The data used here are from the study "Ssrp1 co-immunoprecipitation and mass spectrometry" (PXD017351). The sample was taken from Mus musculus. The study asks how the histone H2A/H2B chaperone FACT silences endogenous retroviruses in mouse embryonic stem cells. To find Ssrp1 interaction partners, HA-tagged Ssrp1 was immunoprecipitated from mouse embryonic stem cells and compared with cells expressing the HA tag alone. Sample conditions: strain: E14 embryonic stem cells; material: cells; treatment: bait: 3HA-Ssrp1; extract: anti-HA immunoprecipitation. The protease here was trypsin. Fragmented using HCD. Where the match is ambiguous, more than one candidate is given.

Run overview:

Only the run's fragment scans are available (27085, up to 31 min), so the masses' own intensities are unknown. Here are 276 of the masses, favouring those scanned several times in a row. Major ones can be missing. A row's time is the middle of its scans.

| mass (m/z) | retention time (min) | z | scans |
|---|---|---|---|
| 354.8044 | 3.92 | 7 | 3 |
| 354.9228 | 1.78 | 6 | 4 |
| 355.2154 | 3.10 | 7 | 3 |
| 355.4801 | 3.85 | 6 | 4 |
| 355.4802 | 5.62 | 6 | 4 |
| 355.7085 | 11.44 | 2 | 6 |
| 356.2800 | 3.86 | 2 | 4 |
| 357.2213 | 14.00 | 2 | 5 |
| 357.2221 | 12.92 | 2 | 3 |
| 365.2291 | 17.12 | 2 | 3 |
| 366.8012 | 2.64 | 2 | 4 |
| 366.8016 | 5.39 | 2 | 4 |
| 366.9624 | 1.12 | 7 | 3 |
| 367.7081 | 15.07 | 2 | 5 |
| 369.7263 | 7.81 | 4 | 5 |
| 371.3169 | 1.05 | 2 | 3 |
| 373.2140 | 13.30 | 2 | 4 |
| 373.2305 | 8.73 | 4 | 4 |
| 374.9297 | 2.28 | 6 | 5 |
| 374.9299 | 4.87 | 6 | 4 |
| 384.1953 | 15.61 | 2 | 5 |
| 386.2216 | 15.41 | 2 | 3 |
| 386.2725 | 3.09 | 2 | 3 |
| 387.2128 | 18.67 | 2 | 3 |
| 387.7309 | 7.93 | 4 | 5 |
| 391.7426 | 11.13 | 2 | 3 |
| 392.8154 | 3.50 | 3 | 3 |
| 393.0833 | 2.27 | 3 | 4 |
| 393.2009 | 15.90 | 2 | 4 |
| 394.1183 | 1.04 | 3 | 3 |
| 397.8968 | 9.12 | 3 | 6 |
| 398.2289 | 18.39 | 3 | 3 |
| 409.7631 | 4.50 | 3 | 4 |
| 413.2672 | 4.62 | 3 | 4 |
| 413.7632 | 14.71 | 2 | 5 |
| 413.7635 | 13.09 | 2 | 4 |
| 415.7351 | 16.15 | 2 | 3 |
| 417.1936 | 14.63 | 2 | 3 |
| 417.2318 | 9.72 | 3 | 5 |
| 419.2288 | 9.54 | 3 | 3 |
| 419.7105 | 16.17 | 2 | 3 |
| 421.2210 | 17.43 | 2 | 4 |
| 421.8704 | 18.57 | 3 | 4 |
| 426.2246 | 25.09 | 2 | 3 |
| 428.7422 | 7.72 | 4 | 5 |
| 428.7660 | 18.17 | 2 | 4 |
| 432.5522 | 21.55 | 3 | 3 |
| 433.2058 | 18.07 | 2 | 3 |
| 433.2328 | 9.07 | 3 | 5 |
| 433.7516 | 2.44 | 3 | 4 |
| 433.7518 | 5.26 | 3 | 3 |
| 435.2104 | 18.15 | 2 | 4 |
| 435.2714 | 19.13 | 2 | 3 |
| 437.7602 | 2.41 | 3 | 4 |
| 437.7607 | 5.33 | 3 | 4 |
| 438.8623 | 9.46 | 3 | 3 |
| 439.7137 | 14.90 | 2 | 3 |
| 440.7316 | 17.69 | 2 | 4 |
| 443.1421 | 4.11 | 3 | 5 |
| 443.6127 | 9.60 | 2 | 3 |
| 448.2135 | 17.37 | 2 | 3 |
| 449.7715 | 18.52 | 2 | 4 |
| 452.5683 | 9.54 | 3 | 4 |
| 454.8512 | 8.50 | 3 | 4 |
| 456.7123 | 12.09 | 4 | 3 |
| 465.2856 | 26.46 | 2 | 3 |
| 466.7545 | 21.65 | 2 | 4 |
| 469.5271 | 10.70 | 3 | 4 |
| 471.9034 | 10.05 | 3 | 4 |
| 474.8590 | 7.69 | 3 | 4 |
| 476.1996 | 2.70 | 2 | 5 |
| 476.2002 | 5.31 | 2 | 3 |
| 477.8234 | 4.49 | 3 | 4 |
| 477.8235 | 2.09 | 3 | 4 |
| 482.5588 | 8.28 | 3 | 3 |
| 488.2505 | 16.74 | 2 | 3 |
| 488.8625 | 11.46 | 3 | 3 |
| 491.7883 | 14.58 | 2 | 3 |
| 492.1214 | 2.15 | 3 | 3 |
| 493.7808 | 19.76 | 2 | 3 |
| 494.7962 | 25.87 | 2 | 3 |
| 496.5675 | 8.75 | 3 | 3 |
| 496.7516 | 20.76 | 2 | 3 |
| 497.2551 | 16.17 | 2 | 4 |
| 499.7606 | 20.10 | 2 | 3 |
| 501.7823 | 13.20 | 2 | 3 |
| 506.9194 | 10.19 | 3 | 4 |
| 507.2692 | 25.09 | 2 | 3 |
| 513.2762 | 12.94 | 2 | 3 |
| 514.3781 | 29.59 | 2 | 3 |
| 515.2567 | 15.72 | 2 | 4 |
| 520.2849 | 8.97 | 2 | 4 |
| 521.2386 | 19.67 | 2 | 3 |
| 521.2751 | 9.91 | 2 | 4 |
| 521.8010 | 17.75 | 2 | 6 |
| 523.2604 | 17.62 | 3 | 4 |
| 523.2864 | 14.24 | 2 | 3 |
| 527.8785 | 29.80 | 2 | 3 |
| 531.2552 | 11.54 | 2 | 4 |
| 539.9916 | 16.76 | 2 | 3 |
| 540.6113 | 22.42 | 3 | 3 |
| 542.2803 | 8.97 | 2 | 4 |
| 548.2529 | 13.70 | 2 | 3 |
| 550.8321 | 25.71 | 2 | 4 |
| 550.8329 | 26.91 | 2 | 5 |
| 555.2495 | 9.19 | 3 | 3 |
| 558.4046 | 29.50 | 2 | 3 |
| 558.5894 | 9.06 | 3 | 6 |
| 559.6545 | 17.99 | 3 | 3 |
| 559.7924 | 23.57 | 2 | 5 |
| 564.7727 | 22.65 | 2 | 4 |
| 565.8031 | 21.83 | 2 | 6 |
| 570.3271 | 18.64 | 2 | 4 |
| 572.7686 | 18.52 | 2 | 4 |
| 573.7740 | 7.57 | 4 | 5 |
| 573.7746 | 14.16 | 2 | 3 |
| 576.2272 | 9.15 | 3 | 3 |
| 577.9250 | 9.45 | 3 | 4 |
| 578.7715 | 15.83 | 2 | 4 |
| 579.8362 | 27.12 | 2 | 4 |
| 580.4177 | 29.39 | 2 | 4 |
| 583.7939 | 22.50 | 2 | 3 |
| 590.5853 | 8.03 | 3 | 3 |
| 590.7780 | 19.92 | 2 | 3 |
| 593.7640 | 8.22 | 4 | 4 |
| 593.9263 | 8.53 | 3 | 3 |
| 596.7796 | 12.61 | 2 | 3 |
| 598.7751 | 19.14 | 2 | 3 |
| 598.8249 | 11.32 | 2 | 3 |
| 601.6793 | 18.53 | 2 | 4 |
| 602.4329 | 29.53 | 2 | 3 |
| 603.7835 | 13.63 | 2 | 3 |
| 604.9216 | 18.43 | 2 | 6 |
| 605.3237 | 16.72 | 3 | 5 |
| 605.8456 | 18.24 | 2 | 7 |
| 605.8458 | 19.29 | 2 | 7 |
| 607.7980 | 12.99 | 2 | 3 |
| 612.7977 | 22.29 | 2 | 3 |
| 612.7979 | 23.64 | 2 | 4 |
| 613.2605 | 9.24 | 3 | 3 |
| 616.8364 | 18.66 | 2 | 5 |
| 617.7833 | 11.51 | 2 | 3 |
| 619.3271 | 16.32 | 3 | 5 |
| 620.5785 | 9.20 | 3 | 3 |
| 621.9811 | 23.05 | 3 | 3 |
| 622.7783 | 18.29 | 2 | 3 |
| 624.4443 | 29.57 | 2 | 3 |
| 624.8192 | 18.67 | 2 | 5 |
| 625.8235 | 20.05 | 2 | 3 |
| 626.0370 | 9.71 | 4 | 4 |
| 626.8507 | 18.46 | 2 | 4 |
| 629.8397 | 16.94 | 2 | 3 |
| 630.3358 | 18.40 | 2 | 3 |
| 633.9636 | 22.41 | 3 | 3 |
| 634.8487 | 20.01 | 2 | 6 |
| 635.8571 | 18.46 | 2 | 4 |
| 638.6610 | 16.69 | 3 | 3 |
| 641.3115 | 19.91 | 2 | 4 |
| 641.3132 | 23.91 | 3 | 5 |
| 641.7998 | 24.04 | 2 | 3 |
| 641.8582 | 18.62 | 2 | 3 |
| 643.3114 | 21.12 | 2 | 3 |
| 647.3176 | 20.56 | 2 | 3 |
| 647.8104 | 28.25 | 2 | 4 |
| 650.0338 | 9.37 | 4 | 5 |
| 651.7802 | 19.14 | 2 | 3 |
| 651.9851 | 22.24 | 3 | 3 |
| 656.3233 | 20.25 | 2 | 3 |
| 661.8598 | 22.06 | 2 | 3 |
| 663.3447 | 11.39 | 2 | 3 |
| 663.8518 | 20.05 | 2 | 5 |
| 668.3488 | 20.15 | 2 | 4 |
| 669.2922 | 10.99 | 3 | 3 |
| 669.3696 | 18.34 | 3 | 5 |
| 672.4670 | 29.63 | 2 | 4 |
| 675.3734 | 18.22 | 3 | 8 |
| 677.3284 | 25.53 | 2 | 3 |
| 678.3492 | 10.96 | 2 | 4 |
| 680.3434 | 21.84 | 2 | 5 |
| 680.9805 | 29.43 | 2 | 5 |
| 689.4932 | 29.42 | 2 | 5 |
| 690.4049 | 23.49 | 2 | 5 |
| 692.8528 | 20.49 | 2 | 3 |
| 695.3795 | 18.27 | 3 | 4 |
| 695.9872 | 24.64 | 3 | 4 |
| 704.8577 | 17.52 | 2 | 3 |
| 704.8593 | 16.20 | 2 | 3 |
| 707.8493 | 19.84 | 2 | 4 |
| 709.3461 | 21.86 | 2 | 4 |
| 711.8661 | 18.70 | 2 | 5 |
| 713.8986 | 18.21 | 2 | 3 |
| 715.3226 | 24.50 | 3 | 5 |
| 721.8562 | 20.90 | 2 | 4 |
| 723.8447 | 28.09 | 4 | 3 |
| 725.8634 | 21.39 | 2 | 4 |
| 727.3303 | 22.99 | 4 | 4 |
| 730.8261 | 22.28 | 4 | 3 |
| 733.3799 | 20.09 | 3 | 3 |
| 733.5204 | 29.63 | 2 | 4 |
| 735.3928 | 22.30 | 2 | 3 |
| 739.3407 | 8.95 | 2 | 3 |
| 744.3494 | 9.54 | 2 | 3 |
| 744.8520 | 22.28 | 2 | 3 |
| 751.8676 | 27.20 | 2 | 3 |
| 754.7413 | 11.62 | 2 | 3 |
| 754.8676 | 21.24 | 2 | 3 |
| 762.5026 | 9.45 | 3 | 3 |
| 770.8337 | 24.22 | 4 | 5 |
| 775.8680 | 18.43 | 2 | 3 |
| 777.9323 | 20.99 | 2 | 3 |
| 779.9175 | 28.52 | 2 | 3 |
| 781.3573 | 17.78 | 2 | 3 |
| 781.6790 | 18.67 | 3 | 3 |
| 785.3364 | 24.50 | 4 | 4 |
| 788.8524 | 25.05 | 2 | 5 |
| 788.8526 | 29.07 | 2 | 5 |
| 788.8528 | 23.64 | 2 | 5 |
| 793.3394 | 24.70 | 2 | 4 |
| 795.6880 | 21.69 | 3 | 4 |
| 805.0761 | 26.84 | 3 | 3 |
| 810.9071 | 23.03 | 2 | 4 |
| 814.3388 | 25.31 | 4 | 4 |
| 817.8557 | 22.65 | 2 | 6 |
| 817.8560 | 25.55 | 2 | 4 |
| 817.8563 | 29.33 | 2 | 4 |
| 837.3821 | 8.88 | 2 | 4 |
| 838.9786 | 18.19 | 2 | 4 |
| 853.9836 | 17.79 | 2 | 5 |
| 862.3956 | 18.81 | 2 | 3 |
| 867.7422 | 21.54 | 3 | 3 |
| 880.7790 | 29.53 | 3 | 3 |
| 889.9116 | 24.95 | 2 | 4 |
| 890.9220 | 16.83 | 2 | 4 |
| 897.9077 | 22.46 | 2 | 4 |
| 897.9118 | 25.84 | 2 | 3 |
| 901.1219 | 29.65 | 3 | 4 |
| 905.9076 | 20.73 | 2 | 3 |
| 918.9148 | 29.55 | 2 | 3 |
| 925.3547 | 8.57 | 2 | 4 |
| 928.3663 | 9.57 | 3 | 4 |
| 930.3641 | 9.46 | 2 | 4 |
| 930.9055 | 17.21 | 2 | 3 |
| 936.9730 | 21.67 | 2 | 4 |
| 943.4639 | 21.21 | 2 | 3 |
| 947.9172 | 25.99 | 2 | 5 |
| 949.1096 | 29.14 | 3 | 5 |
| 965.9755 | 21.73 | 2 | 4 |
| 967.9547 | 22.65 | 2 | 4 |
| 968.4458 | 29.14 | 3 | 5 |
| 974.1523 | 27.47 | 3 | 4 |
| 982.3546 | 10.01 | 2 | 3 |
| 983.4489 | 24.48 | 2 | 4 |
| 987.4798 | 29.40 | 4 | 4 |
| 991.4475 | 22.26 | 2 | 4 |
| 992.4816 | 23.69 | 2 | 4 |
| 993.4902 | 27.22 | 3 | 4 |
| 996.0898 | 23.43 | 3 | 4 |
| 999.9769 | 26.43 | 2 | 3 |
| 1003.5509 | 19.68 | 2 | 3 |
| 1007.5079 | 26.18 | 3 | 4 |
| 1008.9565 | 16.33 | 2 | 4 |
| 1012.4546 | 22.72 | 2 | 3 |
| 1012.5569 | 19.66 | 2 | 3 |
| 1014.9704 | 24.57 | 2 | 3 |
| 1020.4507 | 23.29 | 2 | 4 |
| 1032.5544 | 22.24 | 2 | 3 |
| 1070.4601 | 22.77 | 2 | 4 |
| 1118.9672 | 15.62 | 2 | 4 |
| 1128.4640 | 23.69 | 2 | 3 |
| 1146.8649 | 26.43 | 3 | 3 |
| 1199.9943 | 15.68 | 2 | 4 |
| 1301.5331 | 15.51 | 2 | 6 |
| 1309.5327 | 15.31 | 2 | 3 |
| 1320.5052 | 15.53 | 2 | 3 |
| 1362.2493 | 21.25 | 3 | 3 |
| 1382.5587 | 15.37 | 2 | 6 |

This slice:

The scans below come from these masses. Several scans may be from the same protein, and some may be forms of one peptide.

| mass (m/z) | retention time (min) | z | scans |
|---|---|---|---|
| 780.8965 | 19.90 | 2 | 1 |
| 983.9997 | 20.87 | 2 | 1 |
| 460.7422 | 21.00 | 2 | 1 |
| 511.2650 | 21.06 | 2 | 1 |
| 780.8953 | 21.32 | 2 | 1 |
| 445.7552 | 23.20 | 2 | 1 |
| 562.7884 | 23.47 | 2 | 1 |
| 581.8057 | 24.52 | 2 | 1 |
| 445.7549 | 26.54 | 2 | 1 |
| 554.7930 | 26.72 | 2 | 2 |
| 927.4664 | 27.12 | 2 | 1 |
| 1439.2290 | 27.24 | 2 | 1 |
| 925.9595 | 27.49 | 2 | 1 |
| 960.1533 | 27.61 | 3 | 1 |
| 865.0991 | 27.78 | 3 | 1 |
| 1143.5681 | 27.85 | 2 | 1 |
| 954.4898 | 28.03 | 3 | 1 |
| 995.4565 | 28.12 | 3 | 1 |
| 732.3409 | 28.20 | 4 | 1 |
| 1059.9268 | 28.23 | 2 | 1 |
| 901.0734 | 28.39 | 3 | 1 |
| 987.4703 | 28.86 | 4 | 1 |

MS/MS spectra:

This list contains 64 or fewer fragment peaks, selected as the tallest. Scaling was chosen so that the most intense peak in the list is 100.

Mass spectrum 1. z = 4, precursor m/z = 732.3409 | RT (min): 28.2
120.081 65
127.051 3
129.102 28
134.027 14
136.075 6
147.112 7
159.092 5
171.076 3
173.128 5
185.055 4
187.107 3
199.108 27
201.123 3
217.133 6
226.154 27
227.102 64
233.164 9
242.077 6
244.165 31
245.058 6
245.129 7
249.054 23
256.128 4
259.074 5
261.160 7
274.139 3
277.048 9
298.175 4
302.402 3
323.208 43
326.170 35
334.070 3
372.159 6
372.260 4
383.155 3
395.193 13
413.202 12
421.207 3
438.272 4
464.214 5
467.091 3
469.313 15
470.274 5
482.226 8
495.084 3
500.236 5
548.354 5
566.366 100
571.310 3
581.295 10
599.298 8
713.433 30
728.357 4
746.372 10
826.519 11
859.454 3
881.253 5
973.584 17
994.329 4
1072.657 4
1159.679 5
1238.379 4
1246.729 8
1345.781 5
Shortlist:
1) DC[+58.0055]GC[+58.0055]KPC[+58.0055]IC[+58.0055]TVPEVSSVFIFPPKPK - good, 90%
Fragment ions: y5+ at 566.366; imm(F) at 120.081; internal-PE at 227.102; internal-PPK at 323.208; internal-VPE at 326.170; y2+ at 244.165; y6+ at 713.433; y1-H2O+ at 129.102; y2-H2O+ at 226.154; internal-PE-CO at 199.108; a2+ at 249.054; y8+ at 973.584; y4+ at 469.313; internal-PEVS at 413.202; y7+ at 826.519; b2+ at 277.048; internal-FI-CO at 233.164; internal-PEVSSV at 599.298; y1+ at 147.112; internal-FP at 245.129; internal-FI at 261.160; internal-PC[+58.0055]I at 372.159; internal-FP-CO at 217.133; internal-PC[+58.0055] at 259.074; internal-PEVSS at 500.236; b7+ at 881.253; internal-TV-CO at 173.128; y12+ at 1345.781; internal-FPPK at 470.274; y10+ at 1159.679; b10-H2O+ at 1238.379; internal-TVP at 298.175; b8+ at 994.329; internal-VSS-H2O at 256.128; y9+ at 1072.657; y3+ at 372.260; internal-VSS at 274.139; internal-VS at 187.107; internal-SSVF at 421.207; internal-TV at 201.123; b4+ at 495.084; a4+ at 467.091; b3+ at 334.070

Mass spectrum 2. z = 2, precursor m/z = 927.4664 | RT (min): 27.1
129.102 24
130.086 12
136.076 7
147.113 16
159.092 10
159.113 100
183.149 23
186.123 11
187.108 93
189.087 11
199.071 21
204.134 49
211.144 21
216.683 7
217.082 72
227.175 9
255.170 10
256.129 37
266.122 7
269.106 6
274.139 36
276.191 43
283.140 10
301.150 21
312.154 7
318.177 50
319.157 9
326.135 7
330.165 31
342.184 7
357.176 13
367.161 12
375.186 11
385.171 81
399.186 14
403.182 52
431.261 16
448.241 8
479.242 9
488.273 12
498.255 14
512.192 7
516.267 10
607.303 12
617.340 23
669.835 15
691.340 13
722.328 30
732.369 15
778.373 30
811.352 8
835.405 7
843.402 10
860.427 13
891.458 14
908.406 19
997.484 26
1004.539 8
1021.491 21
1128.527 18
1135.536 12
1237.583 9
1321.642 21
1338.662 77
Shortlist:
1) SVSELPIMHQDWLNGK - firm, 99%
Fragment ions: a2+ at 159.113; b2+ at 187.108; b4-H2O+ at 385.171; y11+ at 1338.662; internal-SE at 217.082; b4+ at 403.182; y3+ at 318.177; y2+ at 204.134; b3-H2O+ at 256.129; b3+ at 274.139; internal-SEL at 330.165; internal-PIMHQD at 722.328; y8+ at 997.484; y1-H2O+ at 129.102; internal-LP-CO at 183.149; y5+ at 617.340; internal-LP at 211.144; y3-NH3+ at 301.150; internal-SE-H2O at 199.071; y11-NH3+ at 1321.642; y9+ at 1128.527; y4+ at 431.261; y1+ at 147.113; y6+ at 732.369; y11++ at 669.835; b5-H2O+ at 498.255; y7+ at 860.427; a5+ at 488.273; internal-PIMHQ at 607.303; y1-NH3+ at 130.086; internal-SE-CO at 189.087; y2-H2O+ at 186.123; a4+ at 375.186; b5+ at 516.267; imm(W) at 159.092; y7-NH3+ at 843.402; b11+ at 1237.583; internal-PIMH at 479.242; internal-SEL-H2O at 312.154; internal-PIM at 342.184; internal-MHQD at 512.192; internal-HQ at 266.122; internal-MH at 269.106

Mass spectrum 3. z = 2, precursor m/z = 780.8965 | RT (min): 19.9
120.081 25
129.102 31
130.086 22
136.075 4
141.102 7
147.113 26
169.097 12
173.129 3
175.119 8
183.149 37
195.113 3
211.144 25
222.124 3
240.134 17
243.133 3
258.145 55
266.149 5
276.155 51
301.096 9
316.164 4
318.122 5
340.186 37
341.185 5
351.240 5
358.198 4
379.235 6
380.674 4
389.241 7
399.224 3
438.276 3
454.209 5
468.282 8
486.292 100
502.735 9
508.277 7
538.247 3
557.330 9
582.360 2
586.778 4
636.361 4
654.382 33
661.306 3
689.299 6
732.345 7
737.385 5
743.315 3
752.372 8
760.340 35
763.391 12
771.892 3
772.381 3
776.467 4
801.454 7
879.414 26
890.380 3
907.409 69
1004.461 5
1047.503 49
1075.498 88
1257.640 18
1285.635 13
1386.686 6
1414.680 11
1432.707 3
Shortlist:
1) C[+58.0055]RVNSAAFPAPIEK - good, 90%
Fragment ions: y4+ at 486.292; b10+ at 1075.498; b8+ at 907.409; y2-H2O+ at 258.145; y2+ at 276.155; a10+ at 1047.503; internal-PIE at 340.186; internal-PI-CO at 183.149; b7+ at 760.340; y6+ at 654.382; y1-H2O+ at 129.102; y1+ at 147.113; a8+ at 879.414; imm(F) at 120.081; internal-PI at 211.144; y1-NH3+ at 130.086; a12+ at 1257.640; b12+ at 1285.635; internal-PA at 169.097; b13+ at 1414.680; b9++ at 502.735; b2-NH3+ at 301.096; y5+ at 557.330; y4-H2O+ at 468.282; a7+ at 732.345; internal-PAPIE at 508.277; y7+ at 801.454; y3+ at 389.241; internal-PA-CO at 141.102; internal-PAPI at 379.235; b6+ at 689.299; a13+ at 1386.686; internal-PAP at 266.149; b2+ at 318.122; b8++ at 454.209; b9+ at 1004.461; internal-AFP at 316.164; b11++ at 586.778; b7++ at 380.674; p-NH3++ at 772.381; p-H2O++ at 771.892; b7-NH3+ at 743.315; internal-IE at 243.133; a6+ at 661.306; b8-NH3+ at 890.380

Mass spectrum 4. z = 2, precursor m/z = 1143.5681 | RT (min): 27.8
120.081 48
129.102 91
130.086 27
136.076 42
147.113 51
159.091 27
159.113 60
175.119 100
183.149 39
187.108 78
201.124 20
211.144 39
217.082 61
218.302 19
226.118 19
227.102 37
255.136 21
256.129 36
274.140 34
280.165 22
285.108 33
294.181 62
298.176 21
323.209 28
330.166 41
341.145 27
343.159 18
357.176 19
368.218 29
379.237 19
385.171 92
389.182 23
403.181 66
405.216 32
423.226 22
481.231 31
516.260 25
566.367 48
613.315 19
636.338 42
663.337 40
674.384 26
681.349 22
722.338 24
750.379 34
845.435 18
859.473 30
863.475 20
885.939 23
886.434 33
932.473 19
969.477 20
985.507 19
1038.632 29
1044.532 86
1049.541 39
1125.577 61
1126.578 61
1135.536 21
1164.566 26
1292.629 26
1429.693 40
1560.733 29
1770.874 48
Against scan 2, this peptide measures about 432.20 Da heavier. Shared peaks include that scan's b2+, b3+, b4+, b5+ and y1+. Shifted by that mass: scan 2's y2+ to 636.338 (y5+ here), y3+ to 750.379 (y6+ here), y4+ to 863.475 (y7+ here), y5+ to 1049.541 (y8+ here), y6+ to 1164.566 (y9+ here).
Shortlist:
1) SVSELPIMHQDWLNGK[+27.9949]EFK - fair, 80%
Fragment ions: b4-H2O+ at 385.171; y1-H2O+ at 129.102; b2+ at 187.108; b4+ at 403.181; y2+ at 294.181; internal-SE at 217.082; a2+ at 159.113; y1+ at 147.113; y14+ at 1770.874; imm(F) at 120.081; y5+ at 636.338; internal-SEL at 330.166; y11+ at 1429.693; y8+ at 1049.541; internal-LP-CO at 183.149; internal-LP at 211.144; b3-H2O+ at 256.129; b3+ at 274.140; y6+ at 750.379; y14++ isotope at 886.434; y3-H2O+ at 405.216; y12+ at 1560.733; imm(W) at 159.091; y1-NH3+ at 130.086; y10+ at 1292.629; y9+ at 1164.566; b5+ at 516.260; y14++ at 885.939; y3+ at 423.226; y7+ at 863.475; b16++ at 932.473; b6+ at 613.315; y7-H2O+ at 845.435; internal-GK[+27.9949]E at 343.159

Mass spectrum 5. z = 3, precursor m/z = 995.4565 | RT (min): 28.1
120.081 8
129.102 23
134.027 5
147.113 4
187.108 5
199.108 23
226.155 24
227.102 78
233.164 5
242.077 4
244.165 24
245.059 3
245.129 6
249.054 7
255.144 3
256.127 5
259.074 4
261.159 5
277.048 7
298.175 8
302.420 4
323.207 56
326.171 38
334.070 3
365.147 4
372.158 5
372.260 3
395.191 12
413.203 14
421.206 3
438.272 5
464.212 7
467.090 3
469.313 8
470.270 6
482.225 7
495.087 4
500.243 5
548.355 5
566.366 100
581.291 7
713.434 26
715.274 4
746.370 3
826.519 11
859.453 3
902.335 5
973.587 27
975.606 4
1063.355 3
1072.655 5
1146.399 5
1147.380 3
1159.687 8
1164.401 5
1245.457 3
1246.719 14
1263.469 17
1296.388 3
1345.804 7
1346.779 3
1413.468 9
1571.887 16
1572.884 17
Shortlist:
1) DC[+58.0055]GC[+58.0055]K[+58.0055]PC[+58.0055]IC[+58.0055]TVPEVSSVFIFPPKPK - speculative, 35%
Fragment ions: y5+ at 566.366; internal-PPK at 323.207; internal-VPE at 326.171; y8+ at 973.587; y6+ at 713.434; y2+ at 244.165; y2-H2O+ at 226.155; y1-H2O+ at 129.102; y14+ isotope at 1572.884; y14+ at 1571.887; y11+ at 1246.719; internal-PEVS at 413.203; y7+ at 826.519; b11+ at 1413.468; imm(F) at 120.081; y4+ at 469.313; internal-TVP at 298.175; y10+ at 1159.687; b2+ at 277.048; a2+ at 249.054; y9+ at 1072.655; internal-PC[+58.0055]I at 372.158; b4+ at 495.087; y1+ at 147.113; b3+ at 334.070; a4+ at 467.090; y3+ at 372.260; internal-SSVF at 421.206; b10-H2O+ at 1296.388

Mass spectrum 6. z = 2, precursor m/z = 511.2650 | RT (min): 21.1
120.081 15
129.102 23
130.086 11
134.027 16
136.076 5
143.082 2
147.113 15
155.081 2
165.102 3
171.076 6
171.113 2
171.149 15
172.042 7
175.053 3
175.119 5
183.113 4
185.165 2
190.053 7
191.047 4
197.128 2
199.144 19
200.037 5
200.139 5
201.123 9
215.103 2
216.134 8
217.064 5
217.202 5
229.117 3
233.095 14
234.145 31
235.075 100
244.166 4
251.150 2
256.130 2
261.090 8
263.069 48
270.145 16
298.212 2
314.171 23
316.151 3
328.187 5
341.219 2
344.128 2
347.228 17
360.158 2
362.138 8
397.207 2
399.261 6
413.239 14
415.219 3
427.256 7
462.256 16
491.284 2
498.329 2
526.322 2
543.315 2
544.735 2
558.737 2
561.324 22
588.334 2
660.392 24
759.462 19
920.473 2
Shortlist:
1) TC[+58.0055]VVVDISK - good, 90%
Fragment ions: a2+ at 235.075; b2+ at 263.069; y2+ at 234.145; y6+ at 660.392; internal-VVD at 314.171; y1-H2O+ at 129.102; y5+ at 561.324; y7+ at 759.462; internal-VV at 199.144; y3+ at 347.228; y4+ at 462.256; y1+ at 147.113; internal-VV-CO at 171.149; internal-C[+58.0055]V-CO at 233.095; internal-VVVD at 413.239; y1-NH3+ at 130.086; internal-IS at 201.123; b3+ at 362.138; y2-H2O+ at 216.134; internal-C[+58.0055]V at 261.090; internal-VVDI at 427.256; internal-VDI at 328.187; internal-IS-H2O at 183.113; internal-DIS at 316.151; internal-VDIS at 415.219; internal-DI at 229.117; internal-VVV at 298.212; y8+ at 920.473; internal-VD at 215.103; internal-C[+58.0055]VV at 360.158; b3-H2O+ at 344.128; y5-H2O+ at 543.315

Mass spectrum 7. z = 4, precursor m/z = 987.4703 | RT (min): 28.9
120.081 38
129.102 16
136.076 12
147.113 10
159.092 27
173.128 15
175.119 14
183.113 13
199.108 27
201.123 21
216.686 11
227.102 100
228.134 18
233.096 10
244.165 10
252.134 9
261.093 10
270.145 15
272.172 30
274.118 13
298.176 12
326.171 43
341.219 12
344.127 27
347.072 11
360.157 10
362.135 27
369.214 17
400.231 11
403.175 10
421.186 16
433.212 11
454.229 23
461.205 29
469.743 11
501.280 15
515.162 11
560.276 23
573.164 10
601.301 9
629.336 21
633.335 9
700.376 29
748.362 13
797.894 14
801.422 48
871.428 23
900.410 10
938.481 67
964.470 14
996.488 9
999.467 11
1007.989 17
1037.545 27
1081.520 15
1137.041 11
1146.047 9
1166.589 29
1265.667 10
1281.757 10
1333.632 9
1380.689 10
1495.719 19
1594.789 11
Shortlist:
1) VTC[+58.0055]VVVDISKDDPEVQFSWFVDDVEVHTAQTQPR - good, 90%
Fragment ions: internal-PE at 227.102; y8+ at 938.481; y7+ at 801.422; internal-PEV at 326.171; imm(F) at 120.081; y2+ at 272.172; y6+ at 700.376; y10+ at 1166.589; b4+ at 461.205; imm(W) at 159.092; b3+ at 362.135; internal-PE-CO at 199.108; b3-H2O+ at 344.127; y9+ at 1037.545; y15++ at 871.428; internal-PEVQ at 454.229; b5+ at 560.276; b2+ at 201.123; y5+ at 629.336; y13+ at 1495.719; internal-VQ at 228.134; y17++ at 1007.989; internal-FSW at 421.186; y18++ at 1081.520; y4+ at 501.280; a2+ at 173.128; y16++ at 964.470; y14++ at 797.894; y1+ at 175.119; b2-H2O+ at 183.113; internal-SW at 274.118; y13++ at 748.362; a4+ at 433.212; y14+ at 1594.789; y8++ at 469.743; y19-NH3++ at 1137.041; y17-NH3++ at 999.467; y3+ at 400.231; internal-C[+58.0055]V at 261.093; internal-C[+58.0055]V-CO at 233.096; y11+ at 1265.667; y12+ at 1380.689; internal-C[+58.0055]VV at 360.157; internal-FSW-H2O at 403.175; y11++ at 633.335; internal-PEVQF at 601.301

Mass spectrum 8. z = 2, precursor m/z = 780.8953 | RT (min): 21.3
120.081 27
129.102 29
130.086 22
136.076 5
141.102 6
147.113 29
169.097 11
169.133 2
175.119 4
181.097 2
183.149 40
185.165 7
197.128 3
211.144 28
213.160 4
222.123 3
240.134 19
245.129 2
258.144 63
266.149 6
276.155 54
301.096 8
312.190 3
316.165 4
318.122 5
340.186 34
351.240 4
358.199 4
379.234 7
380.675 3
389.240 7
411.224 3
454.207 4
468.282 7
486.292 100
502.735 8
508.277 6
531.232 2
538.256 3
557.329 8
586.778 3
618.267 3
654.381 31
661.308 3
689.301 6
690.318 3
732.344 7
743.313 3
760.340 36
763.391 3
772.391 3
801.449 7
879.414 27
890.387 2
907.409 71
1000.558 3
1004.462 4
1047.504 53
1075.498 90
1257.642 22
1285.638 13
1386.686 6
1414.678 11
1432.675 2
The same precursor as scan 3. Shared peaks include that scan's b13+, y1+, y2+, y3+, y4+, y5+, y6+ and y7+.
Shortlist:
1) C[+58.0055]RVNSAAFPAPIEK - good, 90%
Fragment ions: y4+ at 486.292; b10+ at 1075.498; b8+ at 907.409; y2-H2O+ at 258.144; y2+ at 276.155; a10+ at 1047.504; internal-PI-CO at 183.149; b7+ at 760.340; internal-PIE at 340.186; y6+ at 654.381; y1+ at 147.113; y1-H2O+ at 129.102; internal-PI at 211.144; a8+ at 879.414; imm(F) at 120.081; a12+ at 1257.642; y1-NH3+ at 130.086; b12+ at 1285.638; internal-PA at 169.097; b13+ at 1414.678; b9++ at 502.735; b2-NH3+ at 301.096; y5+ at 557.329; y4-H2O+ at 468.282; y7+ at 801.449; y3+ at 389.240; a7+ at 732.344; internal-PAPI at 379.234; internal-PAP at 266.149; b6+ at 689.301; internal-PAPIE at 508.277; internal-PA-CO at 141.102; a13+ at 1386.686; b2+ at 318.122; b9+ at 1004.462; internal-AFP at 316.165; b8++ at 454.207; b10++ at 538.256; a6+ at 661.308; b11++ at 586.778; b7++ at 380.675; b5+ at 618.267; b7-NH3+ at 743.313; internal-APIE at 411.224; b8-NH3+ at 890.387; b4+ at 531.232; internal-FP at 245.129

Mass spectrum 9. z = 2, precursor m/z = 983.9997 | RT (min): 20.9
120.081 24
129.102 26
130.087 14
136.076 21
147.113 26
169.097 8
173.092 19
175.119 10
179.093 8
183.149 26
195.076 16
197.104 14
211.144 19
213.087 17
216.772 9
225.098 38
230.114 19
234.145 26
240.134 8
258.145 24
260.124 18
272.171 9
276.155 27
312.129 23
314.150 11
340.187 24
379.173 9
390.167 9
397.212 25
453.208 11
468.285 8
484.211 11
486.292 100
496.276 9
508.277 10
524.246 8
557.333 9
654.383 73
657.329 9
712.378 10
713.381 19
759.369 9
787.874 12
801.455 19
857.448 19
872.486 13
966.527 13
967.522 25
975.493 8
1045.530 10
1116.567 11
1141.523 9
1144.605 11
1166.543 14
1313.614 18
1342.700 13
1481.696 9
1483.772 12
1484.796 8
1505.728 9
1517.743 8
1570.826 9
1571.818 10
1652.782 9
Shortlist:
1) EFKC[+58.0055]RVNSAAFPAPIEK at M+2 - good, 90%
Fragment ions: y4+ at 486.292; y6+ at 654.383; y2+ at 276.155; y1-H2O+ at 129.102; y1+ at 147.113; y2-H2O+ at 258.145; internal-PIE at 340.187; imm(F) at 120.081; y7+ at 801.455; internal-SAA at 230.114; y1-NH3+ at 130.087; y8+ at 872.486; y11+ at 1144.605; internal-PAPIE at 508.277; y5+ at 557.333; y4-H2O+ at 468.285

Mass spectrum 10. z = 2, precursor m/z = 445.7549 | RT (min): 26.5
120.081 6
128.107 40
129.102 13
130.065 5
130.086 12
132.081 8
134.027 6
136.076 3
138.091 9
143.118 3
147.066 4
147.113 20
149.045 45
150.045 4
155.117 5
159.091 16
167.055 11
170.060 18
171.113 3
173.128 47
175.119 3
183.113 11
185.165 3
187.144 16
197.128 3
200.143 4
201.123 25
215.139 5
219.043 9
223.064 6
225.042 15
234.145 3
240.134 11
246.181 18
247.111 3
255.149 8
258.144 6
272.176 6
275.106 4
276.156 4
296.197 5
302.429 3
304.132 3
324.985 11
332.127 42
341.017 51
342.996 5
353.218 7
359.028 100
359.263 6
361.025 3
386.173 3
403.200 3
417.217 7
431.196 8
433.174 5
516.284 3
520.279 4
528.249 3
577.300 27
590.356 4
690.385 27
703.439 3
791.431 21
Shortlist:
1) VTLGC[+58.0055]LVK - good, 90%
Fragment ions: a2+ at 173.128; internal-LGC[+58.0055] at 332.127; y5+ at 577.300; y6+ at 690.385; b2+ at 201.123; y7+ at 791.431; y1+ at 147.113; y2+ at 246.181; y1-H2O+ at 129.102; y1-NH3+ at 130.086; b2-H2O+ at 183.113; internal-GC[+58.0055]LV at 431.196; b4-H2O+ at 353.218; y3+ at 359.263; b3-H2O+ at 296.197; internal-TLGC[+58.0055] at 433.174; y4+ at 520.279

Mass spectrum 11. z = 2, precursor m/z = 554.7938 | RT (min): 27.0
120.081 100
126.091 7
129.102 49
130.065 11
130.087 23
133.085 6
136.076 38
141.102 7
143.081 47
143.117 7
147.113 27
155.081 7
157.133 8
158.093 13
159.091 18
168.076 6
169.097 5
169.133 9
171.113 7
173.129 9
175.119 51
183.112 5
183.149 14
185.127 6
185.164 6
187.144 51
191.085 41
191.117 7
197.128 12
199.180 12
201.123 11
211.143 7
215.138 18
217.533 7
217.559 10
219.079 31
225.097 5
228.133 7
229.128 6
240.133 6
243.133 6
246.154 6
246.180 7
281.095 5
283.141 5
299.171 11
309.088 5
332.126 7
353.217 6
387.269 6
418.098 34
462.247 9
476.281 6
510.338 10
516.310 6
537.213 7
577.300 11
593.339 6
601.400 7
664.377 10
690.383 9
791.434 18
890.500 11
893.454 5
Relative to scan 10, the neutral mass is about 218.08 Da heavier. Shared peaks include that scan's y1+, y2+, y5+, y6+ and y7+.
Shortlist:
1) SMVTLGC[+58.0055]LVK - good, 90%
Fragment ions: y1-H2O+ at 129.102; a2+ at 191.085; b2+ at 219.079; y1+ at 147.113; y1-NH3+ at 130.087; y7+ at 791.434; y8+ at 890.500; y5+ at 577.300; y6+ at 690.383; y2+ at 246.180

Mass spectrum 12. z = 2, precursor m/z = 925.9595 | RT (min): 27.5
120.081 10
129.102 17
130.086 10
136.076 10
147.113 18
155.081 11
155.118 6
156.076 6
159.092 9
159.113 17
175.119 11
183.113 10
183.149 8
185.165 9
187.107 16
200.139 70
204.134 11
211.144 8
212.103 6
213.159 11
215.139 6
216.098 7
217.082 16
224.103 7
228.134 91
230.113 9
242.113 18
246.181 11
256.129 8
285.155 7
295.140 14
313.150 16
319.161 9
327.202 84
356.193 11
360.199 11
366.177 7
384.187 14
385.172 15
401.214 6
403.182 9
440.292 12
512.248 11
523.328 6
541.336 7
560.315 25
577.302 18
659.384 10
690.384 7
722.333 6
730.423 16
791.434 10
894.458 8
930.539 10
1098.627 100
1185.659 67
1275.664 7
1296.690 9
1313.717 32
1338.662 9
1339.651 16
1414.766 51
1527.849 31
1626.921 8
Compared with scan 11, the neutral mass is about 742.33 Da heavier. Shared peaks include that scan's y1+, y2+, y5+, y6+ and y7+.
Shortlist:
1) PGSAAQTNSM[+15.9949]VTLGC[+58.0055]LVK - good, 90%
Fragment ions: y1+ at 147.113; b3+ at 242.113; y5+ at 577.302; y1-H2O+ at 129.102; b4+ at 313.150; y12+ at 1339.651; b5+ at 384.187; b4-H2O+ at 295.140; b6+ at 512.248; y2+ at 246.181; a5+ at 356.193; b2+ at 155.081; y1-NH3+ at 130.086; y7+ at 791.434; a4+ at 285.155; b3-H2O+ at 224.103; b5-H2O+ at 366.177; y6+ at 690.384; y12-CH4SO+ at 1275.664

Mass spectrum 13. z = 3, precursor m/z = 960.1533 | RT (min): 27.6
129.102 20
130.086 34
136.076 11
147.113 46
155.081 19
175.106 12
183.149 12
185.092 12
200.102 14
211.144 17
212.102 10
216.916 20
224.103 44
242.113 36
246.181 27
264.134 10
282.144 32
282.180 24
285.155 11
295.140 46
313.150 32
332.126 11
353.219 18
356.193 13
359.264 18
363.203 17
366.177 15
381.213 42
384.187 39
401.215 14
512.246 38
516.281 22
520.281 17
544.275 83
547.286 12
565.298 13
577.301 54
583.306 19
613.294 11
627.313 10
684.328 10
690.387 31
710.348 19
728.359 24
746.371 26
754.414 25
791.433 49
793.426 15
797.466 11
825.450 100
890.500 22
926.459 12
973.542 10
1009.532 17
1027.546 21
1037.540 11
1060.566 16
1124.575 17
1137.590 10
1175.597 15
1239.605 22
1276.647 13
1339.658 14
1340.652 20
Shortlist:
1) TTPPSVYPLAPGSAAQTNSM[+15.9949]VTLGC[+58.0055]LVK at M+1 - fair, 65%
2) TTPPSVYPLAPGSAAQTN[+0.9840]SM[+15.9949]VTLGC[+58.0055]LVK - speculative, 20%
The 1 Da shift has two readings: isotope or deamidation.
Fragment ions (first sequence): internal-PPSVY at 544.275; y5+ at 577.301; y7+ at 791.433; y1+ at 147.113; internal-PGS-H2O at 224.103; internal-PPSV at 381.213; internal-PGSAA at 384.187; internal-PGSAAQ at 512.246; internal-PGS at 242.113; y1-NH3+ at 130.086; b3-H2O+ at 282.144; internal-APGS at 313.150; y6+ at 690.387; y2+ at 246.181; b7+ at 746.371; internal-PLA at 282.180; b7-H2O+ at 728.359; y8+ at 890.500; b10+ at 1027.546; y1-H2O+ at 129.102; y12+ isotope at 1340.652; b6+ at 583.306; y3+ at 359.264; b10-H2O+ at 1009.532; y4+ at 520.281; y10+ at 1124.575; y10-CH4SO+ at 1060.566; y12+ at 1339.658; b6-H2O+ at 565.298; a2+ at 175.106; b2-H2O+ at 185.092; y9+ at 1037.540; internal-LGC[+58.0055] at 332.126; imm(Y) at 136.076; y9-CH4SO+ at 973.542

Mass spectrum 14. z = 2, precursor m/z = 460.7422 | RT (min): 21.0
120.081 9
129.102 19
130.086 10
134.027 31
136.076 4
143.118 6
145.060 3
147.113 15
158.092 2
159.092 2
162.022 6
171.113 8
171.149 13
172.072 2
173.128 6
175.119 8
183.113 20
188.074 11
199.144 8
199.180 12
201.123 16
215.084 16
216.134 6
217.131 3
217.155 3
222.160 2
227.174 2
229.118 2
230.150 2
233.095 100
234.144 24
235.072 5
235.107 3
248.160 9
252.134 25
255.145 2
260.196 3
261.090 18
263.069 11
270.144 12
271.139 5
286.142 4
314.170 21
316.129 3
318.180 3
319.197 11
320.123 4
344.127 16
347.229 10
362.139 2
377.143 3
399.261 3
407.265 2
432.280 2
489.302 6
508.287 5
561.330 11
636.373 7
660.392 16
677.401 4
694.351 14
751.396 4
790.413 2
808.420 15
Compared with scan 6, this peptide measures about 101.05 Da lighter. Shared peaks include scan 6's y1+, y2+, y3+ and y6+. Moved by the same mass: that scan's b3+ to 261.090 (b2+ here).
Shortlist:
1) C[+58.0055]VVVDISK - good, 85%
Fragment ions: a2+ at 233.095; a1+ at 134.027; y2+ at 234.144; internal-VVD at 314.170; y1-H2O+ at 129.102; b2+ at 261.090; y6+ at 660.392; y1+ at 147.113; y3+ at 347.229; y1-NH3+ at 130.086; y2-H2O+ at 216.134

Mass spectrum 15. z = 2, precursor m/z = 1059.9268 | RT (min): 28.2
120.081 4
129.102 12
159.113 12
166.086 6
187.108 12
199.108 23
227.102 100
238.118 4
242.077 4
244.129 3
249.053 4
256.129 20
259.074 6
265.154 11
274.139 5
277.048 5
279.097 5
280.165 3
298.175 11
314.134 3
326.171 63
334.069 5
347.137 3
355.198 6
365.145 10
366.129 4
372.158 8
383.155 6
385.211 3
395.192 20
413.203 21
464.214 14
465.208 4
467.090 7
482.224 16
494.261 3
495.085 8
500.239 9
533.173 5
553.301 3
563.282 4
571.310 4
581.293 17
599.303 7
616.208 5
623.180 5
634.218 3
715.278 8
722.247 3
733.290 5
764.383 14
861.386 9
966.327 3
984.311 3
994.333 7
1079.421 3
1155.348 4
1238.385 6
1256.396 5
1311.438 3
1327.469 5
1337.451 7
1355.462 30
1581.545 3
Relative to scan 1, this peptide measures about 807.50 Da lighter. The peaks in common include scan 1's b2+, b3+, b4+ and b8+. Shifted by that mass: scan 1's y8+ to 166.086 (y1+ here), y9+ to 265.154 (y2+ here).
Shortlist:
1) DC[+58.0055]GC[+58.0055]KPC[+58.0055]IC[+58.0055]TVPEVSSVF - good, 90%
Fragment ions: b11+ at 1355.462; y7+ at 764.383; y2+ at 265.154; b4+ at 495.085; b8+ at 994.333; b11-H2O+ at 1337.451; a4+ at 467.090; y1+ at 166.086; b10-H2O+ at 1238.385; b3+ at 334.069; b10+ at 1256.396; a11+ at 1327.469; b2+ at 277.048; b5+ at 623.180; b9+ at 1155.348; imm(F) at 120.081; a2+ at 249.053; b13+ at 1581.545

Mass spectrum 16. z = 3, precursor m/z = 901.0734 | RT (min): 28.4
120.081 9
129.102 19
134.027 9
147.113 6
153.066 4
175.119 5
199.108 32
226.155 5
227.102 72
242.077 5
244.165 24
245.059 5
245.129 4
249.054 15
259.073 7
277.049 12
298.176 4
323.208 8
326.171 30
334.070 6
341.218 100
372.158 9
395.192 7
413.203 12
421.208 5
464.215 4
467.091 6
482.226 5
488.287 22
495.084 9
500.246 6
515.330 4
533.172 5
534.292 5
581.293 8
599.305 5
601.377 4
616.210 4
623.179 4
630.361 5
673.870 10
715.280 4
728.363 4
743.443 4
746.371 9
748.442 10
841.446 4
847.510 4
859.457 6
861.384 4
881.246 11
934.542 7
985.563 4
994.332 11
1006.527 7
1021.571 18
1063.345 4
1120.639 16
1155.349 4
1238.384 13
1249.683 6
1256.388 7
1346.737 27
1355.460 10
Against scan 1, this peptide measures about 225.14 Da lighter. The peaks in common include scan 1's b2+, b3+, b4+, b7+, b8+, y1+ and y2+. Moved by the same mass: that scan's y6+ to 488.287 (y4+ here), y7+ to 601.377 (y5+ here), y8+ to 748.442 (y6+ here), y9+ to 847.510 (y7+ here), y10+ to 934.542 (y8+ here).
Shortlist:
1) DC[+58.0055]GC[+58.0055]KPC[+58.0055]IC[+58.0055]TVPEVSSVFIFPPK - good, 90%
Fragment ions: y3+ at 341.218; internal-PE at 227.102; internal-PE-CO at 199.108; internal-VPE at 326.171; y12+ at 1346.737; y2+ at 244.165; y4+ at 488.287; y1-H2O+ at 129.102; y9+ at 1021.571; y10+ at 1120.639; a2+ at 249.054; b10-H2O+ at 1238.384; internal-PEVS at 413.203; b2+ at 277.049; b7+ at 881.246; b8+ at 994.332; y6+ at 748.442; y12++ at 673.870; b11+ at 1355.460; internal-PC[+58.0055]I at 372.158; b4+ at 495.084; imm(F) at 120.081; y3-H2O+ at 323.208; b10+ at 1256.388; y8+ at 934.542; internal-PC[+58.0055] at 259.073; a4+ at 467.091; y11+ at 1249.683; y1+ at 147.113; b3+ at 334.070; y2-H2O+ at 226.155; internal-PEVSSV at 599.305; internal-PC[+58.0055]IC[+58.0055] at 533.172; internal-SSVF at 421.208; b5+ at 623.179; b9+ at 1155.349; y7+ at 847.510; internal-FP at 245.129; internal-TVP at 298.176; y5+ at 601.377

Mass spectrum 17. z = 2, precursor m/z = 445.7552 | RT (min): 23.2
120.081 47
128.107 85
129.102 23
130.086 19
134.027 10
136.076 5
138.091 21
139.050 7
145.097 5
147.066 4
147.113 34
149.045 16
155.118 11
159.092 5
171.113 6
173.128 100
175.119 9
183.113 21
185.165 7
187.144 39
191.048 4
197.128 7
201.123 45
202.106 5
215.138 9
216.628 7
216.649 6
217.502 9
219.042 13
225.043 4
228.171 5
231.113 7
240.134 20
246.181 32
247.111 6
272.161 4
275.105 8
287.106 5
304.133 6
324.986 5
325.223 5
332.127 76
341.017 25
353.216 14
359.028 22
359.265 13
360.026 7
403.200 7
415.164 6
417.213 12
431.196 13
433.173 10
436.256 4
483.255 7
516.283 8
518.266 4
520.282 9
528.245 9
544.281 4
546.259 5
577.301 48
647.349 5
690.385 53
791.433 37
Same precursor as scan 10, but 3 min earlier. Recurring here: that scan's b2+, y1+, y2+, y3+, y4+, y5+, y6+ and y7+.
Shortlist:
1) VTLGC[+58.0055]LVK - good, 90%
Fragment ions: a2+ at 173.128; internal-LGC[+58.0055] at 332.127; y6+ at 690.385; y5+ at 577.301; b2+ at 201.123; y7+ at 791.433; y1+ at 147.113; y2+ at 246.181; y1-H2O+ at 129.102; b2-H2O+ at 183.113; y1-NH3+ at 130.086; b4-H2O+ at 353.216; y3+ at 359.265; internal-GC[+58.0055]LV at 431.196; internal-TLGC[+58.0055] at 433.173; y4+ at 520.282; y2-H2O+ at 228.171; internal-TLG at 272.161

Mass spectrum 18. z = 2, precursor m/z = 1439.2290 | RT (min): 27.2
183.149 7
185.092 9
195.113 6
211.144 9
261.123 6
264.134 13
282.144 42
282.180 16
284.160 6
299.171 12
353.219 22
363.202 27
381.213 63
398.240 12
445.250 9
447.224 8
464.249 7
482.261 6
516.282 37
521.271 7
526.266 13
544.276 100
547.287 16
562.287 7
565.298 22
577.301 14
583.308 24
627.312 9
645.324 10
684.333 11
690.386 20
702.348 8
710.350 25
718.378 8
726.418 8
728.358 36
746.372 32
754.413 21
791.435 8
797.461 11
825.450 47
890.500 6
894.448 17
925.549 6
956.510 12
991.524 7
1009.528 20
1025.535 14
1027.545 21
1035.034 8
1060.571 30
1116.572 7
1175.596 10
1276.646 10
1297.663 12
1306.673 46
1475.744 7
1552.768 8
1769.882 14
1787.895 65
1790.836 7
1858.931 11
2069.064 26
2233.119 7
Relative to scan 12, the neutral mass is about 1026.54 Da heavier. Shared peaks include scan 12's y5+, y6+ and y7+.
Shortlist:
1) TTPPSVYPLAPGSAAQTNSM[+15.9949]VTLGC[+58.0055]LVK - good, 85%
Fragment ions: internal-PPSVY at 544.276; internal-PPSV at 381.213; b3-H2O+ at 282.144; b7-H2O+ at 728.358; b7+ at 746.372; y10-CH4SO+ at 1060.571; b6+ at 583.308; b6-H2O+ at 565.298; b10+ at 1027.545; y6+ at 690.386; b10-H2O+ at 1009.528; internal-PLA at 282.180; y5+ at 577.301; b9+ at 956.510; b2-H2O+ at 185.092; a7+ at 718.378; internal-PSVY at 447.224; y7+ at 791.435; y8+ at 890.500; internal-PSV at 284.160

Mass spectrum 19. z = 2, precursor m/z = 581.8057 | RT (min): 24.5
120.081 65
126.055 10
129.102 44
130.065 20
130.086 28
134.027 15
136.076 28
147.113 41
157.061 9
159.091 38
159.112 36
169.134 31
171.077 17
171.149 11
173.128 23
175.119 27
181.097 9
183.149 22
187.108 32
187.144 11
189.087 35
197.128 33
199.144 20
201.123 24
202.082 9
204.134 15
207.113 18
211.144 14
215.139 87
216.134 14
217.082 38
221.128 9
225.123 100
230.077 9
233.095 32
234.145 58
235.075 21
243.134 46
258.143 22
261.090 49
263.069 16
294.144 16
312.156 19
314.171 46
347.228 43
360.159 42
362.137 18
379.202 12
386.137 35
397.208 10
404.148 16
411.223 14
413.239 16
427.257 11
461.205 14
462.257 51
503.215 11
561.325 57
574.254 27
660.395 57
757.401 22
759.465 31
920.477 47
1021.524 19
Shortlist:
1) [+42.0106]-VTC[+58.0055]VVVDISK - tentative, 40%
Fragment ions: b2-H2O+ at 225.123; a2+ at 215.139; y2+ at 234.145; y5+ at 561.325; y6+ at 660.395; y4+ at 462.257; internal-C[+58.0055]V at 261.090; y8+ at 920.477; b2+ at 243.134; internal-VVD at 314.171; y1-H2O+ at 129.102; y3+ at 347.228; internal-C[+58.0055]VV at 360.159; y1+ at 147.113; b3-H2O+ at 386.137; internal-C[+58.0055]V-CO at 233.095; y7+ at 759.465; y1-NH3+ at 130.086; internal-IS at 201.123; internal-IS-CO at 173.128; internal-TC[+58.0055]-CO at 235.075; internal-VV at 199.144; y9+ at 1021.524; internal-TC[+58.0055]V at 362.137; internal-VVVD at 413.239; internal-TC[+58.0055] at 263.069; b3+ at 404.148; internal-TC[+58.0055]VV at 461.205; y2-H2O+ at 216.134; internal-VVDI at 427.257; b4+ at 503.215; internal-VV-CO at 171.149

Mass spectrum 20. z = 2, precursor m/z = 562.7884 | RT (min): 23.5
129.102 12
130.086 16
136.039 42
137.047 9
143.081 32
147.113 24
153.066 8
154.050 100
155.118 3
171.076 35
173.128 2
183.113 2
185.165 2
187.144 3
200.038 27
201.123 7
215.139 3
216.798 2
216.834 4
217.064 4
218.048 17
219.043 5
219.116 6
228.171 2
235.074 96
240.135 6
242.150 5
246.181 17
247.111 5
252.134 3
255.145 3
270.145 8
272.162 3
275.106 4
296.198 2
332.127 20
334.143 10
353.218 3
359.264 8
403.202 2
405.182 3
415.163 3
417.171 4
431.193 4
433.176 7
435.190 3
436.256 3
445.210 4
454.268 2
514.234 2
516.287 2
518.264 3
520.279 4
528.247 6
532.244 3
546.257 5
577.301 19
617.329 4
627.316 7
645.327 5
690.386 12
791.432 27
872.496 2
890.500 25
Compared with scan 11, this peptide measures about 15.99 Da heavier. Recurring here: that scan's y1+, y2+, y5+, y6+, y7+ and y8+. Shifted by that mass: scan 11's b2+ to 235.074.
Shortlist:
1) SM[+15.9949]VTLGC[+58.0055]LVK - good, 90%
Fragment ions: b2+ at 235.074; b2-CH4SO+ at 171.076; y7+ at 791.432; y8+ at 890.500; y1+ at 147.113; internal-LGC[+58.0055] at 332.127; y5+ at 577.301; y2+ at 246.181; y1-NH3+ at 130.086; y1-H2O+ at 129.102; y6+ at 690.386; b3+ at 334.143; y3+ at 359.264; b3-CH4SO+ at 270.145; internal-TLGC[+58.0055] at 433.176; internal-GC[+58.0055]LV at 431.193; y4+ at 520.279; b2-H2O+ at 217.064; internal-LGC[+58.0055]L at 445.210; b4+ at 435.190; internal-TLG at 272.162; y2-H2O+ at 228.171; y8-H2O+ at 872.496

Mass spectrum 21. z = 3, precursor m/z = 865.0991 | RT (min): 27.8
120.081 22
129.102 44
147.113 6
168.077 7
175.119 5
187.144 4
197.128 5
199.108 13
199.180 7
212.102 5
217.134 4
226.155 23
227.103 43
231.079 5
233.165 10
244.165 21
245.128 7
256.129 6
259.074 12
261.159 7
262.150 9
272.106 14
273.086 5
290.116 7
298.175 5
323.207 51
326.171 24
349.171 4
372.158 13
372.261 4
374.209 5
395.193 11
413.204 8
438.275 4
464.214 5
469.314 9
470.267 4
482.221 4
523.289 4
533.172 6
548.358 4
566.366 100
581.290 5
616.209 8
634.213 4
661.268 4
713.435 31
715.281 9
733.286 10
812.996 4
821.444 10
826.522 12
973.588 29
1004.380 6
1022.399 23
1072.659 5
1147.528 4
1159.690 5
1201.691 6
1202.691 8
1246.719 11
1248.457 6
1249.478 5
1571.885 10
Relative to scan 1, this peptide measures about 333.06 Da lighter. Recurring here: that scan's y3+, y4+, y5+, y6+, y7+, y8+, y9+ and y10+. Shifted by that mass: scan 1's b8+ to 661.268 (b5+ here).
Shortlist:
1) C[+58.0055]KPC[+58.0055]IC[+58.0055]TVPEVSSVFIFPPKPK - good, 90%
Fragment ions: y5+ at 566.366; internal-PPK at 323.207; y1-H2O+ at 129.102; internal-PE at 227.103; y6+ at 713.435; y8+ at 973.588; internal-VPE at 326.171; b8+ at 1022.399; y2-H2O+ at 226.155; imm(F) at 120.081; y2+ at 244.165; b2-H2O+ at 272.106; internal-PC[+58.0055]I at 372.158; internal-PE-CO at 199.108; y7+ at 826.522; internal-PC[+58.0055] at 259.074; y11+ at 1246.719; internal-FI-CO at 233.165; y14+ at 1571.885; internal-PC[+58.0055]IC[+58.0055]TV at 733.286; y4+ at 469.314; internal-PEVS at 413.204; internal-FI at 261.159; internal-FP at 245.128; b2+ at 290.116; y1+ at 147.113; internal-PC[+58.0055]IC[+58.0055] at 533.172; b8-H2O+ at 1004.380; y10+ at 1159.690; internal-VP at 197.128; internal-PC[+58.0055]-CO at 231.079; internal-TVP at 298.175; y9+ at 1072.659; b5+ at 661.268; internal-FP-CO at 217.134; y3+ at 372.261

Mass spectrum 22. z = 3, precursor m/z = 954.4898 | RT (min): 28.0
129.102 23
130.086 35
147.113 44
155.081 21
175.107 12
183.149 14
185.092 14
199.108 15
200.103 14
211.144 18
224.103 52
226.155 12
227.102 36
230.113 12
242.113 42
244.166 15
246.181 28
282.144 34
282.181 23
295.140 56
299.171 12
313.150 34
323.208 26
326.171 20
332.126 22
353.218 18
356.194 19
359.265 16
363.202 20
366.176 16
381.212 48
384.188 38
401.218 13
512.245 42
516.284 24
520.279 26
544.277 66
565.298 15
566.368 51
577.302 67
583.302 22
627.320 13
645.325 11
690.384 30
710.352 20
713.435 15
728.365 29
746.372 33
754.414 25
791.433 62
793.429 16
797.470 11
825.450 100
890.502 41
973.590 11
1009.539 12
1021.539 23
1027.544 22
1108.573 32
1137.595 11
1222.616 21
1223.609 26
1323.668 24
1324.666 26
Against scan 18, this peptide measures about 16.00 Da lighter. Recurring here: that scan's b7+, b10+, y5+, y6+, y7+ and y8+.
Shortlist:
1) TTPPSVYPLAPGSAAQTNSMVTLGC[+58.0055]LVK - good, 90%
Fragment ions: y5+ at 577.302; internal-PPSVY at 544.277; y7+ at 791.433; internal-PGS-H2O at 224.103; internal-PPSV at 381.212; y1+ at 147.113; internal-PGSAAQ at 512.245; internal-PGS at 242.113; y8+ at 890.502; internal-PGSAA at 384.188; y1-NH3+ at 130.086; internal-APGS at 313.150; b3-H2O+ at 282.144; b7+ at 746.372; y10+ at 1108.573; y6+ at 690.384; b7-H2O+ at 728.365; y2+ at 246.181; y11+ isotope at 1223.609; y12+ isotope at 1324.666; y4+ at 520.279; y12+ at 1323.668; internal-PLA at 282.181; y1-H2O+ at 129.102; y9+ at 1021.539; internal-LGC[+58.0055] at 332.126; b10+ at 1027.544; y11+ at 1222.616; y3+ at 359.265; b6-H2O+ at 565.298; b2-H2O+ at 185.092; b10-H2O+ at 1009.539; a2+ at 175.107; internal-SAA at 230.113

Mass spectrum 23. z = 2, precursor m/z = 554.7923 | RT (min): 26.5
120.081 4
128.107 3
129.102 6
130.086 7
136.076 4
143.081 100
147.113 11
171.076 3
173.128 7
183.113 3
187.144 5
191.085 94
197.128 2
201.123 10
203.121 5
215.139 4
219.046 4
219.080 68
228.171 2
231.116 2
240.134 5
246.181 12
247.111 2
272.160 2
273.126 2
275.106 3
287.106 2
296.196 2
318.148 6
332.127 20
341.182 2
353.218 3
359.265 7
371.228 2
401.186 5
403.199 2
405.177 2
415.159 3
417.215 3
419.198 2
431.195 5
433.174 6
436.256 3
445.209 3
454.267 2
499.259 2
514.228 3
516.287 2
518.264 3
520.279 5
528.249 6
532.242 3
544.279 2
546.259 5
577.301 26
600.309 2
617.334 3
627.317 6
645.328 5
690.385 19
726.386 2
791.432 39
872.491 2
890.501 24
Same precursor as scan 11. Shared peaks include that scan's b2+, y1+, y2+, y5+, y6+, y7+ and y8+.
Shortlist:
1) SMVTLGC[+58.0055]LVK - good, 90%
Fragment ions: a2+ at 191.085; b2+ at 219.080; y7+ at 791.432; y5+ at 577.301; y8+ at 890.501; internal-LGC[+58.0055] at 332.127; y6+ at 690.385; y2+ at 246.181; y1+ at 147.113; internal-VT at 201.123; y3+ at 359.265; internal-VT-CO at 173.128; y1-NH3+ at 130.086; internal-TLGC[+58.0055] at 433.174; b3+ at 318.148; y1-H2O+ at 129.102; internal-GC[+58.0055]LV at 431.195; internal-MV-CO at 203.121; b4-H2O+ at 401.186; internal-TL-CO at 187.144; y4+ at 520.279; internal-TL at 215.139; internal-LGC[+58.0055]L at 445.209; internal-VT-H2O at 183.113; internal-C[+58.0055]L at 275.106; internal-TLG at 272.160; b4+ at 419.198; y8-H2O+ at 872.491; internal-VTLG at 371.228; y2-H2O+ at 228.171; internal-C[+58.0055]L-CO at 247.111; internal-MV at 231.116; internal-TL-H2O at 197.128

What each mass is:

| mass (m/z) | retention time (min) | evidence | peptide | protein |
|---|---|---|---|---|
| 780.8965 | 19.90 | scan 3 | C[+58.0055]RVNSAAFPAPIEK | Ighg1 |
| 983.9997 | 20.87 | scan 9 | EFKC[+58.0055]RVNSAAFPAPIEK at M+2 | Ighg1 |
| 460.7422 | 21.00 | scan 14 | C[+58.0055]VVVDISK | Ighg1 |
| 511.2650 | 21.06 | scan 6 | TC[+58.0055]VVVDISK | Ighg1 |
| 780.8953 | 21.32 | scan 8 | C[+58.0055]RVNSAAFPAPIEK | Ighg1 |
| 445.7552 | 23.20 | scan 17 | VTLGC[+58.0055]LVK | Ighg1 (or a close relative) |
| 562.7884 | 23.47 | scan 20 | SM[+15.9949]VTLGC[+58.0055]LVK | Ighg1 |
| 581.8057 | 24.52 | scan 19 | [+42.0106]-VTC[+58.0055]VVVDISK (only a guess) | Ighg1, if the peptide is right |
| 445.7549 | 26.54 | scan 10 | VTLGC[+58.0055]LVK | Ighg1 (or a close relative) |
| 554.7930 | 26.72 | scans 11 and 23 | SMVTLGC[+58.0055]LVK | Ighg1 |
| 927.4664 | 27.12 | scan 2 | SVSELPIMHQDWLNGK | Ighg1 |
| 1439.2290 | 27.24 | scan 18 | TTPPSVYPLAPGSAAQTNSM[+15.9949]VTLGC[+58.0055]LVK | Ighg1 |
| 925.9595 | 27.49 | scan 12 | PGSAAQTNSM[+15.9949]VTLGC[+58.0055]LVK | Ighg1 |
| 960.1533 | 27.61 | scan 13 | TTPPSVYPLAPGSAAQTNSM[+15.9949]VTLGC[+58.0055]LVK at M+1 (uncertain) | Ighg1 |
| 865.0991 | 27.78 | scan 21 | C[+58.0055]KPC[+58.0055]IC[+58.0055]TVPEVSSVFIFPPKPK | Ighg1 |
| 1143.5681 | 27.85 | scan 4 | SVSELPIMHQDWLNGK[+27.9949]EFK (uncertain) | Ighg1, if the peptide is right |
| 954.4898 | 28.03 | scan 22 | TTPPSVYPLAPGSAAQTNSMVTLGC[+58.0055]LVK | Ighg1 |
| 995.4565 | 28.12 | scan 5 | DC[+58.0055]GC[+58.0055]K[+58.0055]PC[+58.0055]IC[+58.0055]TVPEVSSVFIFPPKPK (only a guess) | Ighg1, if the peptide is right |
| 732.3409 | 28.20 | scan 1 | DC[+58.0055]GC[+58.0055]KPC[+58.0055]IC[+58.0055]TVPEVSSVFIFPPKPK | Ighg1 |
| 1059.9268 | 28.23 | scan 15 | DC[+58.0055]GC[+58.0055]KPC[+58.0055]IC[+58.0055]TVPEVSSVF | Ighg1 |
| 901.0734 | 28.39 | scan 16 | DC[+58.0055]GC[+58.0055]KPC[+58.0055]IC[+58.0055]TVPEVSSVFIFPPK | Ighg1 |
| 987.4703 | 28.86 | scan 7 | VTC[+58.0055]VVVDISKDDPEVQFSWFVDDVEVHTAQTQPR | Ighg1 |

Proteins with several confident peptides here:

- Scans 1, 2, 3, 6, 7, 8, 9, 10, 11, 12, 13, 14, 15, 16, 17, 18, 20, 21, 22 and 23: 14 peptides of Ig gamma-1 chain C region secreted form (Ighg1, P01868). These scans cover residues 3-30, 101-125, 136-169 and 179-211 of its 324 residues. 1 of the peptides could also come from a close relative. Scans 4, 5 and 19 may belong here too.